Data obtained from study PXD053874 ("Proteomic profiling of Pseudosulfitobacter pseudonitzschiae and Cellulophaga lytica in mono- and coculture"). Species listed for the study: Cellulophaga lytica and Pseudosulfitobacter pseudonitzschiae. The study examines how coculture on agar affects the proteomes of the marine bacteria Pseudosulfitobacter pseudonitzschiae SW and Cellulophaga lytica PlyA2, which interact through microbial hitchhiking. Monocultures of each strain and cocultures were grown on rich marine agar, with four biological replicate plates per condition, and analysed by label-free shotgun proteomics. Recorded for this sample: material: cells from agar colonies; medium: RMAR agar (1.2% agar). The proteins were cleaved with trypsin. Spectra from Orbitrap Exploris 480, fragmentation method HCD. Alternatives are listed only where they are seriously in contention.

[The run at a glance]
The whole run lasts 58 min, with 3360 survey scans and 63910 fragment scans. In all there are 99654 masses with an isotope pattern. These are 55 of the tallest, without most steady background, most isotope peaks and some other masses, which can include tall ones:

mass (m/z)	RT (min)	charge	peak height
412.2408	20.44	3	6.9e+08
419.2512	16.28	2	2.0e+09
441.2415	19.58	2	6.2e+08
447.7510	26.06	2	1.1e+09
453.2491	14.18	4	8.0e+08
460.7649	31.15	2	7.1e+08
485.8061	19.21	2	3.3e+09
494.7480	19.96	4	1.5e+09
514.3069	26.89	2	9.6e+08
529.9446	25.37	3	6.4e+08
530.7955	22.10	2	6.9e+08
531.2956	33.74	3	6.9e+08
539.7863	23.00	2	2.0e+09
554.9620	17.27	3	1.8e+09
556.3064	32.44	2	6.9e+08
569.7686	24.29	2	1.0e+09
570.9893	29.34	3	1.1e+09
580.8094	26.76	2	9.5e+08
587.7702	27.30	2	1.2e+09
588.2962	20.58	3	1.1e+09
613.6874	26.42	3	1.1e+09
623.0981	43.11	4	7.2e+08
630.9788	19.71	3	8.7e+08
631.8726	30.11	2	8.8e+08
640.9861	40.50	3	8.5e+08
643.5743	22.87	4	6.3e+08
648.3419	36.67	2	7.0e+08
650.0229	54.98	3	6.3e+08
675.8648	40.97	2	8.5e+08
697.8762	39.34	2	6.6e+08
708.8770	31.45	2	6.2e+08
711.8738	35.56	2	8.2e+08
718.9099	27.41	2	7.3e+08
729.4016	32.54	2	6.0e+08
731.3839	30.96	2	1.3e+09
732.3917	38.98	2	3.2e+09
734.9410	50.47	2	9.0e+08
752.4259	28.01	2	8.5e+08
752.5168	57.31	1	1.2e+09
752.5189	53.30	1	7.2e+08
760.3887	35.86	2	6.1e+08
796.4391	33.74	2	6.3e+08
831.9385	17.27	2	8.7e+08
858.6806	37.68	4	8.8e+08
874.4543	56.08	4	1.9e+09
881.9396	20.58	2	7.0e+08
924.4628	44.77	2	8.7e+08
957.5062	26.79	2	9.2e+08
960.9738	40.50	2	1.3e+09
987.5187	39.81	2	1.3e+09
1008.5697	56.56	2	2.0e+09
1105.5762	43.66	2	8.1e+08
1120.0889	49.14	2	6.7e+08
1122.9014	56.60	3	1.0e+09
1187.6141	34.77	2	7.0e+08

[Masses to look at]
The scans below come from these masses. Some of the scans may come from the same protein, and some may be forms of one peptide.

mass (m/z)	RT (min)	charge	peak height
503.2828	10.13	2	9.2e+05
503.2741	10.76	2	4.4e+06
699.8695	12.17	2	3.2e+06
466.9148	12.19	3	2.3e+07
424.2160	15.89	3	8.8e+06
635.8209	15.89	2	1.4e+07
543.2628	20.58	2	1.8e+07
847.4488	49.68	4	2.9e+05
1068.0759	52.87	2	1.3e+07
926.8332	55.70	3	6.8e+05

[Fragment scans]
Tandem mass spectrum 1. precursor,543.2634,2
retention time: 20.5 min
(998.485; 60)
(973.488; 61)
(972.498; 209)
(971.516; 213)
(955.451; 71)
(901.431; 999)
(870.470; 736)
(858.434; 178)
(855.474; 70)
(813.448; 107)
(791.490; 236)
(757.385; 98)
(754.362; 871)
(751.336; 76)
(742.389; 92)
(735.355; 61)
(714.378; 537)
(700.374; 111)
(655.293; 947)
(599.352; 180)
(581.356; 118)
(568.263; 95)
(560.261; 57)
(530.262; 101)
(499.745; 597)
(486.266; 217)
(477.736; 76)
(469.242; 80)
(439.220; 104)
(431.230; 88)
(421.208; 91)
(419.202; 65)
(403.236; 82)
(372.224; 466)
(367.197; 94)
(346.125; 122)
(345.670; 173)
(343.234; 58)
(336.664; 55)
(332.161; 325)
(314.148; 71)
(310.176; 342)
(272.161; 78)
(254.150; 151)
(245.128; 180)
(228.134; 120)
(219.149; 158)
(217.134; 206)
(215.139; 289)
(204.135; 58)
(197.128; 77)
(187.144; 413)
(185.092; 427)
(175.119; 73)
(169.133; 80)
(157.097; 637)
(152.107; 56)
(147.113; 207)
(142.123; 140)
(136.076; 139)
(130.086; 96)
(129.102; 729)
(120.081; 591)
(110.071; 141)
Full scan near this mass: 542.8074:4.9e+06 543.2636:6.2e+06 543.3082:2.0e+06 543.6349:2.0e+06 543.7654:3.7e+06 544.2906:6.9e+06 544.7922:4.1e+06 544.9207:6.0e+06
Annotated peaks:
147.11,y1 +K
310.18,y2 +Y
439.22,y3 +E
568.26,y4 +E
655.29,y5 +S
754.36,y6 +V
901.43,y7 +F
998.49,y8 +P
499.75,y8 2+
185.09,b2 +SP
332.16,b3 +F
431.23,b4 +V
129.10,y1-H2O
130.09,y1-NH3
421.21,y3-H2O
314.15,b3-H2O
157.10,a2
403.24,a4
217.13,int(PF-CO)
245.13,int(PF)
346.13,int(SEE)
120.08,imm. F
136.08,imm. Y
Peptide matches:
1. SPFVSEEYK [very high, 99%]
From: peptidylprolyl isomerase (Celly_0268, F0RH65)
Looks chimeric with: LTGVDINPGAK/2 at m/z 542.81, with b2 215.14, b3 272.16, y4 372.22, y5 486.27, y6 599.35, y7 714.38, y8 813.45, y9 870.47, y10 971.52

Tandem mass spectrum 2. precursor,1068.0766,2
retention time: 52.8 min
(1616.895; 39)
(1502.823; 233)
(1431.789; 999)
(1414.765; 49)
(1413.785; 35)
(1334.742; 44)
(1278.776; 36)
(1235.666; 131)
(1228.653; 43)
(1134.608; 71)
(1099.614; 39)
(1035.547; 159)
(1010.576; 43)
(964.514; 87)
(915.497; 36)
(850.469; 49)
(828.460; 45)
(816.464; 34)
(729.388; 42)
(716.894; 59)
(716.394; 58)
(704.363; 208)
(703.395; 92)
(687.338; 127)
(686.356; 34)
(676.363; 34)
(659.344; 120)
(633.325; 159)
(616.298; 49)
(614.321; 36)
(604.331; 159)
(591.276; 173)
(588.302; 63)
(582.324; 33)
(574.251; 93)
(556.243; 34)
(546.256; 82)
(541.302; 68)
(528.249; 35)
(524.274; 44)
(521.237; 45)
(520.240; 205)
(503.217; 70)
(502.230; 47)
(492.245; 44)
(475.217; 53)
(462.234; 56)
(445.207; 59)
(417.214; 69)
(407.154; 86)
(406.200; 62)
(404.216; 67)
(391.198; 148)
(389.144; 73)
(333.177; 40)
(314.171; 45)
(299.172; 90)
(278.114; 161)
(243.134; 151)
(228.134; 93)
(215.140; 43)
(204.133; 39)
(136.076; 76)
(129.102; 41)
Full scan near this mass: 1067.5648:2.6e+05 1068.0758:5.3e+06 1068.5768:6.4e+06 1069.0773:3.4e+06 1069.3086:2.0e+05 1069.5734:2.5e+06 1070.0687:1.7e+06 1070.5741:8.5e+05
Annotated peaks:
204.13,y2 +GK
333.18,y3 +E
404.22,y4 +A
604.33,y6 +SL
703.40,y7 +V
850.47,y8 +F
964.51,y9 +N
1035.55,y10 +A
1134.61,y11 +V
1235.67,y12 +T
1334.74,y13 +V
1431.79,y14 +P
716.39,y14 2+
1502.82,y15 +A
243.13,b2 +LE
406.20,b3 +Y
520.24,b4 +N
633.33,b5 +L
704.36,b6 +A
129.10,y1-H2O
1413.79,y14-H2O
1414.77,y14-NH3
502.23,b4-H2O
503.22,b4-NH3
616.30,b5-NH3
686.36,b6-H2O
687.34,b6-NH3
215.14,a2
492.25,a4
676.36,a6
228.13,int(NL)
278.11,int(YN)
299.17,int(NLA)
314.17,int(LAE)
389.14,int(EYN-H2O)
391.20,int(YNL)
407.15,int(EYN)
462.23,int(YNLA)
582.32,int(PVTVAN)
136.08,imm. Y
716.89,y14 2+ 13C
Peptide matches:
1. LEYNLAPVTVANFVSLAEGK [very high, 99%]
From: peptidylprolyl isomerase (Celly_0268, F0RH65)

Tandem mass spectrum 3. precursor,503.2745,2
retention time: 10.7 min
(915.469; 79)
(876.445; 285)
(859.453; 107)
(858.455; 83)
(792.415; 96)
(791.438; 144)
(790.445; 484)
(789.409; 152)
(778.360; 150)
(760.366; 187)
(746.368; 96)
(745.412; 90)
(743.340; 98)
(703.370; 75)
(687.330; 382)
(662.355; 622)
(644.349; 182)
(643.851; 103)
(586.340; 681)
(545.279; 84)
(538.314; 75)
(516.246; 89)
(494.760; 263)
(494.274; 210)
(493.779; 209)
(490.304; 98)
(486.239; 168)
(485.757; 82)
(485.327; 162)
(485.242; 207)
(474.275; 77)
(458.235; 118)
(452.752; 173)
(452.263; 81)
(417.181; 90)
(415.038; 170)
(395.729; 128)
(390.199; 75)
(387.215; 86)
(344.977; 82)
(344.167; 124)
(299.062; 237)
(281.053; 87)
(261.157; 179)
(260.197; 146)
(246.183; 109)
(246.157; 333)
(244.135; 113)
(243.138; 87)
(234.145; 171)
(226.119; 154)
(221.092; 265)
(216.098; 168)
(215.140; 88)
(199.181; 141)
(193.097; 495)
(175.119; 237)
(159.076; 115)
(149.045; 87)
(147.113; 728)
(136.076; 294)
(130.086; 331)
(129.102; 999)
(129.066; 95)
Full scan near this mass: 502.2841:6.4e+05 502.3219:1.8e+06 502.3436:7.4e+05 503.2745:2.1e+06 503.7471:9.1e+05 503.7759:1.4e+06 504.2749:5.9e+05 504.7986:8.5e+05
Annotated peaks:
147.11,y1 +K
246.18,y2 +V
490.30,y4 +ML
662.36,y6 +GD
790.45,y7 +K
395.73,y7 2+
452.75,y8 2+ +N
216.10,b2 +TN
516.25,b5 +KGD
760.37,b7 +ML
129.10,y1-H2O
130.09,y1-NH3
644.35,y6-H2O
387.22,y7-NH3 2+
743.34,b7-NH3
494.27,precursor-H2O 2+
494.76,precursor-NH3 2+
417.18,int(GDML)
Peptide matches:
1. TNKGDMLVK [very high, 99%]
From: peptidylprolyl isomerase (Celly_0268, F0RH65)

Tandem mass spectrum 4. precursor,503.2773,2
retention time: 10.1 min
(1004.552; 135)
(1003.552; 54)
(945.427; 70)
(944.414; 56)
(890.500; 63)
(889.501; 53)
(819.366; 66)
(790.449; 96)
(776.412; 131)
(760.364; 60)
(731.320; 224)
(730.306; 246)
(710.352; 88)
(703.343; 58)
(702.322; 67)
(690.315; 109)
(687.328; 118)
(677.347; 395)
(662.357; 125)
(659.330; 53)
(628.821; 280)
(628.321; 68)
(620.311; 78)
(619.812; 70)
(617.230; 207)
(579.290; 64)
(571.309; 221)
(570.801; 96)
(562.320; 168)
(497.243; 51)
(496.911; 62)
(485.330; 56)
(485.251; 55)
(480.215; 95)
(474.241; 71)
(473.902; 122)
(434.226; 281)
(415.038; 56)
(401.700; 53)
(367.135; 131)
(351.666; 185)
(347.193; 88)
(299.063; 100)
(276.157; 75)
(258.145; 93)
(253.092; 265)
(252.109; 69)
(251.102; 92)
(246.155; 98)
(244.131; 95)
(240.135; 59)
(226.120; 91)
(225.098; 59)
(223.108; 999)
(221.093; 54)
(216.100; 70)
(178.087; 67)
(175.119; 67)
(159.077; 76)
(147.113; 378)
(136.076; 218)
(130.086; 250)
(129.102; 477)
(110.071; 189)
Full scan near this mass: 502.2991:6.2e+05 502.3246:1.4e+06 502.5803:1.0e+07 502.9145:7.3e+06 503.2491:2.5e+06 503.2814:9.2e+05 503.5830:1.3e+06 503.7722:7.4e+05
The same precursor as scan 3. Shared peaks include that scan's b2, b7, y1, y6 and y7.
Annotated peaks:
147.11,y1 +K
662.36,y6
790.45,y7 +K
216.10,b2 +TN
760.36,b7
129.10,y1-H2O
130.09,y1-NH3
Peptide matches:
1. TNKGDMLVK [high, 90%]
From: peptidylprolyl isomerase (Celly_0268, F0RH65)
Looks chimeric with: SYDHNLVDKSAEK/3 at m/z 502.58, with b2 251.10, y2 276.16, y3 347.19, y4 434.23, y5 562.32, b5 617.23, y6 677.35, y7 776.41, y8 889.50, b8 944.41

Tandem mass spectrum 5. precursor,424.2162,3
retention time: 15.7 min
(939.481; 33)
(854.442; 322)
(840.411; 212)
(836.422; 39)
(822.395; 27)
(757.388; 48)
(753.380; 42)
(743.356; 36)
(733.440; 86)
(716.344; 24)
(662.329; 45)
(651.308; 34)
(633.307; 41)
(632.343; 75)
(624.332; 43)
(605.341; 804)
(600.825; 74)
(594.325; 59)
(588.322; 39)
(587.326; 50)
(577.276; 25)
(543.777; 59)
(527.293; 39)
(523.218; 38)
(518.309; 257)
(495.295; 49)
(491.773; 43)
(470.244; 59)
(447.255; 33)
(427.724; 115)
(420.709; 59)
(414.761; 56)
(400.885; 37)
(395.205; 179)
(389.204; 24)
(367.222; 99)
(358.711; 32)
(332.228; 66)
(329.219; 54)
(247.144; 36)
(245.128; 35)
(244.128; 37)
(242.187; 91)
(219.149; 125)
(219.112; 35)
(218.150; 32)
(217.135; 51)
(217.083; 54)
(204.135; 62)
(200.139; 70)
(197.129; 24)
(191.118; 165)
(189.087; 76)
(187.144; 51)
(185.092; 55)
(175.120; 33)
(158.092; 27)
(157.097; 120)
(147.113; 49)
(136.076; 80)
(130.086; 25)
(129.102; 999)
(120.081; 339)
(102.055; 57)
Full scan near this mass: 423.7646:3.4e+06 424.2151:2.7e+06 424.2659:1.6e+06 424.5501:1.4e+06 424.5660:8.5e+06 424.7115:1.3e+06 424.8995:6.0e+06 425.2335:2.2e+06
Compared with scan 1, this peptide measures about 185.11 Da heavier. The peaks in common include that scan's b2 and y1. Shifted by that mass: scan 1's y2 to 495.30 (y4 here), y3 to 624.33 (y5 here), y4 to 753.38 (y6 here), y5 to 840.41 (y7 here), y6 to 939.48 (y8 here).
Annotated peaks:
147.11,y1 +K
204.14,y2 +G
332.23,y3 +K
495.30,y4 +Y
624.33,y5 +E
753.38,y6 +E
840.41,y7 +S
420.71,y7 2+
939.48,y8 +V
470.24,y8 2+
543.78,y9 2+ +F
395.21,y10 3+ +P
185.09,b2 +SP
129.10,y1-H2O
130.09,y1-NH3
822.40,y7-H2O
157.10,a2
102.06,imm. E
120.08,imm. F
136.08,imm. Y
Peptide matches:
1. SPFVSEEYKGK [very high, 99%]
From: peptidylprolyl isomerase (Celly_0268, F0RH65)

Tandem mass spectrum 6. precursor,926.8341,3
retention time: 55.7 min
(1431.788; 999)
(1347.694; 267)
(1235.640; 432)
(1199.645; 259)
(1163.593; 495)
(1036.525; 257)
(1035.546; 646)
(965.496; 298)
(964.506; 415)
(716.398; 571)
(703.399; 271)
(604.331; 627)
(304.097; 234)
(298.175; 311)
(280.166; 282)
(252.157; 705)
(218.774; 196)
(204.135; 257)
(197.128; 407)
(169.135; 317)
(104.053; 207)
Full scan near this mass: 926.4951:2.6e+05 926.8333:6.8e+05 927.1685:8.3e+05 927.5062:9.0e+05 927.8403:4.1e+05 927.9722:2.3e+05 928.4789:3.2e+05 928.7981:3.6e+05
Compared with scan 2, the neutral mass is about 643.34 Da heavier. Shared peaks include scan 2's y2, y6, y7, y9, y10, y14 and y14 2+. Shifted by that mass: scan 2's b4 to 1163.59 (b10 here), b6 to 1347.69 (b12 here).
Annotated peaks:
204.14,y2 +GK
604.33,y6
703.40,y7 +V
964.51,y9 +NF
1035.55,y10 +A
1431.79,y14
716.40,y14 2+
304.10,b3 +GDM
1163.59,b10
1347.69,b12 +LA
169.14,int(PV-CO)
197.13,int(PV)
280.17,int(PVT-H2O)
298.18,int(PVT)
104.05,imm. M
Peptide matches:
1. GDMLVKLEYNLAPVTVANFVSLAEGK [high, 90%]
From: peptidylprolyl isomerase (Celly_0268, F0RH65)

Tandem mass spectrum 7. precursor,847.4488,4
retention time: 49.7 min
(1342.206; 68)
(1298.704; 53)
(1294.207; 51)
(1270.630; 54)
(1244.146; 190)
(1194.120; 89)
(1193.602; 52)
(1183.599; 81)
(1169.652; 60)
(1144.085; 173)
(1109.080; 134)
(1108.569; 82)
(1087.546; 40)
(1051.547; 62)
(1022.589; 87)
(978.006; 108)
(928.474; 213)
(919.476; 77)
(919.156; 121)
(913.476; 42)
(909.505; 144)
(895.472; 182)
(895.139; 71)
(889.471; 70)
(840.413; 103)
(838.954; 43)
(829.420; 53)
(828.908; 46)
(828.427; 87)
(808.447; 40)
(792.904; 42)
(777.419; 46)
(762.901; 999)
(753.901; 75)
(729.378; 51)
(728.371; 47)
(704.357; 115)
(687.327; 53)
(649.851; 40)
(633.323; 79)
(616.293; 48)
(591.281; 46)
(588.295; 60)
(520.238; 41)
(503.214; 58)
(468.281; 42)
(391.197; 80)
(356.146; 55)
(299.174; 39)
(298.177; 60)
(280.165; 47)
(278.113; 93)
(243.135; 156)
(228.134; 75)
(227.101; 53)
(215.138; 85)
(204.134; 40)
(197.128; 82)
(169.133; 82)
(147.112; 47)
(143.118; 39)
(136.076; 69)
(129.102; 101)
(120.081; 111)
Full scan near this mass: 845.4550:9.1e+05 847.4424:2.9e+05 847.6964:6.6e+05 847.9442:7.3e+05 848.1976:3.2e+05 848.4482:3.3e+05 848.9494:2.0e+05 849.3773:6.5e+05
Compared with scan 2, the neutral mass is about 1251.63 Da heavier. The peaks in common include that scan's b2, b4, b5, b6 and y2. Shifted by that mass, divided by the ion's charge: that scan's y14 2+ to 1342.21 (y25 2+ here).
Annotated peaks:
147.11,y1 +K
204.13,y2 +G
840.41,y7
1183.60,y10 +PFV
1270.63,y11 +S
728.37,y13 2+ +GK
792.90,y14 2+ +E
828.43,y15 2+ +A
928.47,y17 2+ +SL
978.01,y18 2+ +V
1051.55,y19 2+ +F
1108.57,y20 2+ +N
1144.09,y21 2+ +A
1193.60,y22 2+ +V
1244.15,y23 2+ +T
1342.21,y25 2+ +PV
895.14,y25 3+
243.14,b2 +LE
520.24,b4 +YN
633.32,b5 +L
704.36,b6 +A
129.10,y1-H2O
919.48,y17-H2O 2+
503.21,b4-NH3
616.29,b5-NH3
687.33,b6-NH3
215.14,a2
169.13,int(PV-CO)
197.13,int(PV)
228.13,int(NL)
278.11,int(YN)
280.17,int(PVT-H2O)
298.18,int(PVT)
299.17,int(NLA)
391.20,int(YNL)
468.28,int(PVTVA)
120.08,imm. F
136.08,imm. Y
895.47,y25 3+ 13C
1109.08,y20 2+ 13C
Peptide matches:
1. LEYNLAPVTVANFVSLAEGKSPFVSEEYKGK [very high, 99%]
From: peptidylprolyl isomerase (Celly_0268, F0RH65)

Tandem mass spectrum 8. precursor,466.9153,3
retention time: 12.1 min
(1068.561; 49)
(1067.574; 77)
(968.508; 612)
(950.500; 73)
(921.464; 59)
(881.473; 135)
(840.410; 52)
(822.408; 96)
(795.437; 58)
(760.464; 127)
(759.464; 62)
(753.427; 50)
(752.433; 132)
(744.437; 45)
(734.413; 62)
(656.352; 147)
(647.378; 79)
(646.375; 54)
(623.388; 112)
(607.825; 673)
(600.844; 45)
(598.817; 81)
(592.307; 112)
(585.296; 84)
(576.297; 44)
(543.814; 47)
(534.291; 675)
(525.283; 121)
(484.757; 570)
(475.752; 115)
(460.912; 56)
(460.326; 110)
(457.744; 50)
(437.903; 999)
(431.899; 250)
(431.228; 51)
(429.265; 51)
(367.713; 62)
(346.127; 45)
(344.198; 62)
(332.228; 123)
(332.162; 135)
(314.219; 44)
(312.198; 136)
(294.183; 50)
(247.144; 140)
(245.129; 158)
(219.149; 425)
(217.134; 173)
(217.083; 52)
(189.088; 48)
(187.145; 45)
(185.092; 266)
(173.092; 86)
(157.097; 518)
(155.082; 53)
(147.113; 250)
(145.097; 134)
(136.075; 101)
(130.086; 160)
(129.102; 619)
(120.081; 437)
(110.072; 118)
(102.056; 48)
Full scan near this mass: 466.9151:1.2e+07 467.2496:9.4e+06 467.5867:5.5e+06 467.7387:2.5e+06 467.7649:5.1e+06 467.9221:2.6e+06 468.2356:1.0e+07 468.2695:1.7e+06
Relative to scan 5, the neutral mass is about 128.10 Da heavier. Shared peaks include that scan's b2 and y1. Shifted by that mass: scan 5's y2 to 332.23 (y3 here), y3 to 460.33 (y4 here), y4 to 623.39 (y5 here), y5 to 752.43 (y6 here), y6 to 881.47 (y7 here).
Annotated peaks:
147.11,y1 +K
332.23,y3 +GK
460.33,y4 +K
623.39,y5 +Y
312.20,y5 2+
752.43,y6 +E
881.47,y7 +E
968.51,y8 +S
484.76,y8 2+
1067.57,y9 +V
534.29,y9 2+
607.83,y10 2+ +F
656.35,y11 2+ +P
437.90,y11 3+
185.09,b2 +SP
332.16,b3 +F
431.23,b4 +V
129.10,y1-H2O
130.09,y1-NH3
314.22,y3-H2O
734.41,y6-H2O
367.71,y6-H2O 2+
950.50,y8-H2O
475.75,y8-H2O 2+
525.28,y9-H2O 2+
598.82,y10-H2O 2+
157.10,a2
460.91,precursor-H2O 3+
189.09,int(SE-CO)
217.08,int(SE)
217.13,int(PF-CO)
219.15,int(FV-CO)
245.13,int(PF)
247.14,int(FV)
344.20,int(PFV)
346.13,int(SEE)
102.06,imm. E
120.08,imm. F
136.08,imm. Y
Peptide matches:
1. SPFVSEEYKGKK [very high, 99%]
From: peptidylprolyl isomerase (Celly_0268, F0RH65)

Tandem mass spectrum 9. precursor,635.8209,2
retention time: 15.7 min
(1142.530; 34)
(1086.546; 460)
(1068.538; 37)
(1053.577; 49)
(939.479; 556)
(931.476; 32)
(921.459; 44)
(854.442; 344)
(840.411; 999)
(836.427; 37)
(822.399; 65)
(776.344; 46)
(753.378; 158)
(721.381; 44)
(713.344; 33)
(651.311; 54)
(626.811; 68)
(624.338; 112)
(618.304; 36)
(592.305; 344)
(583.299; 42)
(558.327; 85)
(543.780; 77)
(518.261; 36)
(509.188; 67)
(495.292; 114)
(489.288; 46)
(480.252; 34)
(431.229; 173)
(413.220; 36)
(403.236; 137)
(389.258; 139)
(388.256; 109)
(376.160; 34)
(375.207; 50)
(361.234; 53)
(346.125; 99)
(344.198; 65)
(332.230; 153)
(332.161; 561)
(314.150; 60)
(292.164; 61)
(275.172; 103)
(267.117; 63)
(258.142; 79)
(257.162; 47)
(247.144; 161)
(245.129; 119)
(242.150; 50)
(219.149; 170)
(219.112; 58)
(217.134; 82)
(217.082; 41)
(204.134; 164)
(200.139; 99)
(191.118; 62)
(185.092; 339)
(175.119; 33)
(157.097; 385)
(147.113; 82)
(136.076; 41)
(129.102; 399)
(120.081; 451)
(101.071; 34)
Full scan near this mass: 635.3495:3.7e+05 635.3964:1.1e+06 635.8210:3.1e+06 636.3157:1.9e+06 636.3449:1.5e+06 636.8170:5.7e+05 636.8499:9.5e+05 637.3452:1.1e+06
Same neutral mass as scan 5, in a different charge state and at about the same time. Shared peaks include scan 5's y2, y3, y4, y5, y6, y7, y8 and y9 2+.
Annotated peaks:
147.11,y1 +K
204.13,y2 +G
332.23,y3 +K
495.29,y4 +Y
624.34,y5 +E
753.38,y6 +E
840.41,y7 +S
939.48,y8 +V
1086.55,y9 +F
543.78,y9 2+
592.31,y10 2+ +P
185.09,b2 +SP
332.16,b3 +F
431.23,b4 +V
518.26,b5 +S
776.34,b7 +EE
129.10,y1-H2O
822.40,y7-H2O
1068.54,y9-H2O
583.30,y10-H2O 2+
314.15,b3-H2O
413.22,b4-H2O
157.10,a2
403.24,a4
626.81,precursor-H2O 2+
217.08,int(SE)
217.13,int(PF-CO)
219.15,int(FV-CO)
245.13,int(PF)
247.14,int(FV)
292.16,int(YK)
344.20,int(PFV)
346.13,int(SEE)
509.19,int(SEEY)
120.08,imm. F
136.08,imm. Y
Peptide matches:
1. SPFVSEEYKGK [very high, 99%]
From: peptidylprolyl isomerase (Celly_0268, F0RH65)

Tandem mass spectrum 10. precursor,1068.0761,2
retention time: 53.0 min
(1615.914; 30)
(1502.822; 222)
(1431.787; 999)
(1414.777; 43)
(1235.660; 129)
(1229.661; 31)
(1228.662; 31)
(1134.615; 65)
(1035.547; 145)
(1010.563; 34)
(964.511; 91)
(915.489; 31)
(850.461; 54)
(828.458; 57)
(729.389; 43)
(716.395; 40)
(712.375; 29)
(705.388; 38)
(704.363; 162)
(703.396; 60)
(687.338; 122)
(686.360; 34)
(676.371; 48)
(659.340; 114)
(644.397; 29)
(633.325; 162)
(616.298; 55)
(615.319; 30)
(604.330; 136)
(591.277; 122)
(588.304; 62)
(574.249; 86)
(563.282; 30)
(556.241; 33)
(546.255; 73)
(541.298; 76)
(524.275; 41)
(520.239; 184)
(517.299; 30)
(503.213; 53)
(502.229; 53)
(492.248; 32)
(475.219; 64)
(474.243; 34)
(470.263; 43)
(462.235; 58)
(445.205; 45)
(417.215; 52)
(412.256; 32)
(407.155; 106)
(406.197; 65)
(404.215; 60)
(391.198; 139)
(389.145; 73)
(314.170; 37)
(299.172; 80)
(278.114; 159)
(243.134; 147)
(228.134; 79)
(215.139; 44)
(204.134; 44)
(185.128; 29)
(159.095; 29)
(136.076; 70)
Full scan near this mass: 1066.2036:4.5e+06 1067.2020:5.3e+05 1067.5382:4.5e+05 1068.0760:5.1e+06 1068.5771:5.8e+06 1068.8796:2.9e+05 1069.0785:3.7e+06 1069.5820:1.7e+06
The same precursor as scan 2 and at about the same time. The peaks in common include scan 2's y8, y9, y10, y11, y12, y14, y14 2+ and y15.
Annotated peaks:
204.13,y2 +GK
404.22,y4 +AE
517.30,y5 +L
604.33,y6 +S
703.40,y7 +V
850.46,y8 +F
964.51,y9 +N
1035.55,y10 +A
1134.62,y11 +V
1235.66,y12 +T
1431.79,y14 +PV
716.40,y14 2+
1502.82,y15 +A
1615.91,y16 +L
243.13,b2 +LE
406.20,b3 +Y
520.24,b4 +N
633.33,b5 +L
704.36,b6 +A
502.23,b4-H2O
503.21,b4-NH3
615.32,b5-H2O
616.30,b5-NH3
687.34,b6-NH3
215.14,a2
492.25,a4
676.37,a6
185.13,int(LA)
228.13,int(NL)
278.11,int(YN)
299.17,int(NLA)
314.17,int(LAE)
389.15,int(EYN-H2O)
391.20,int(YNL)
407.16,int(EYN)
462.24,int(YNLA)
136.08,imm. Y
Peptide matches:
1. LEYNLAPVTVANFVSLAEGK [very high, 99%]
From: peptidylprolyl isomerase (Celly_0268, F0RH65)

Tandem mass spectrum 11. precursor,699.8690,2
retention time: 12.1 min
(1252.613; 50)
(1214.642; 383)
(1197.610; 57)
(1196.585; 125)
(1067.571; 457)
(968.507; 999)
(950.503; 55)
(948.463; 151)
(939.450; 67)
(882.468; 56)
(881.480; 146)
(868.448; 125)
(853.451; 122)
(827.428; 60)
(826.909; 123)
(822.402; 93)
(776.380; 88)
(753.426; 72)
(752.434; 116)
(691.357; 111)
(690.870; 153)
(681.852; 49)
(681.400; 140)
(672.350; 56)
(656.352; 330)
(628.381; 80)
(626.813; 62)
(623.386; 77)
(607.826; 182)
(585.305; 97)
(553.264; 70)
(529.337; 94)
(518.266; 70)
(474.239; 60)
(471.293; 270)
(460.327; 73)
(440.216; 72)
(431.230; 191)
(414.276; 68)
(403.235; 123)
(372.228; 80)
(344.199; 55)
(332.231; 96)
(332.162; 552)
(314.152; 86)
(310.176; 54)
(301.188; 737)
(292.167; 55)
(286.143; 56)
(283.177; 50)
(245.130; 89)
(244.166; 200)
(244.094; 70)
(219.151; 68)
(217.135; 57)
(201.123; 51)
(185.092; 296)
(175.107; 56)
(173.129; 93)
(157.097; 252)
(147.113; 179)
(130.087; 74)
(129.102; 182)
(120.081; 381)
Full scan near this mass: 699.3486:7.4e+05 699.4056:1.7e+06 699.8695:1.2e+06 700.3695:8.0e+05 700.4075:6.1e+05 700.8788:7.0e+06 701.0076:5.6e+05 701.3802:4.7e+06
Same neutral mass as scan 8, in a different charge state and at about the same time. Recurring here: scan 8's y4, y5, y6, y7, y8, y9, y10 2+ and y11 2+.
Annotated peaks:
147.11,y1 +K
332.23,y3 +GK
460.33,y4 +K
623.39,y5 +Y
752.43,y6 +E
881.48,y7 +E
968.51,y8 +S
1067.57,y9 +V
1214.64,y10 +F
607.83,y10 2+
656.35,y11 2+ +P
185.09,b2 +SP
332.16,b3 +F
431.23,b4 +V
518.27,b5 +S
1252.61,b11
626.81,b11 2+
129.10,y1-H2O
130.09,y1-NH3
950.50,y8-H2O
1197.61,y10-NH3
314.15,b3-H2O
157.10,a2
403.24,a4
690.87,precursor-H2O 2+
691.36,precursor-NH3 2+
217.14,int(PF-CO)
245.13,int(PF)
292.17,int(YK)
344.20,int(PFV)
120.08,imm. F
Peptide matches:
1. SPFVSEEYKGKK [very high, 99%]
From: peptidylprolyl isomerase (Celly_0268, F0RH65)

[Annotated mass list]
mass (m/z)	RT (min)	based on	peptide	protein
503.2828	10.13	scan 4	TNKGDMLVK	peptidylprolyl isomerase (F0RH65)
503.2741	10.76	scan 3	TNKGDMLVK	peptidylprolyl isomerase (F0RH65)
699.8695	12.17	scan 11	SPFVSEEYKGKK	peptidylprolyl isomerase (F0RH65)
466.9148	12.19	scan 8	SPFVSEEYKGKK	peptidylprolyl isomerase (F0RH65)
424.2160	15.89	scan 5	SPFVSEEYKGK	peptidylprolyl isomerase (F0RH65)
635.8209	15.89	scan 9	SPFVSEEYKGK	peptidylprolyl isomerase (F0RH65)
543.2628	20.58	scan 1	SPFVSEEYK	peptidylprolyl isomerase (F0RH65)
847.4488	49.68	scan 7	LEYNLAPVTVANFVSLAEGKSPFVSEEYKGK	peptidylprolyl isomerase (F0RH65)
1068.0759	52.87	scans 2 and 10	LEYNLAPVTVANFVSLAEGK	peptidylprolyl isomerase (F0RH65)
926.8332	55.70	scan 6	GDMLVKLEYNLAPVTVANFVSLAEGK	peptidylprolyl isomerase (F0RH65)

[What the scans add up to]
- Scans 1, 2, 3, 4, 5, 6, 7, 8, 9, 10 and 11: 7 peptides of peptidylprolyl isomerase (Celly_0268, F0RH65). These scans cover residues 36-76 of its 391 residues.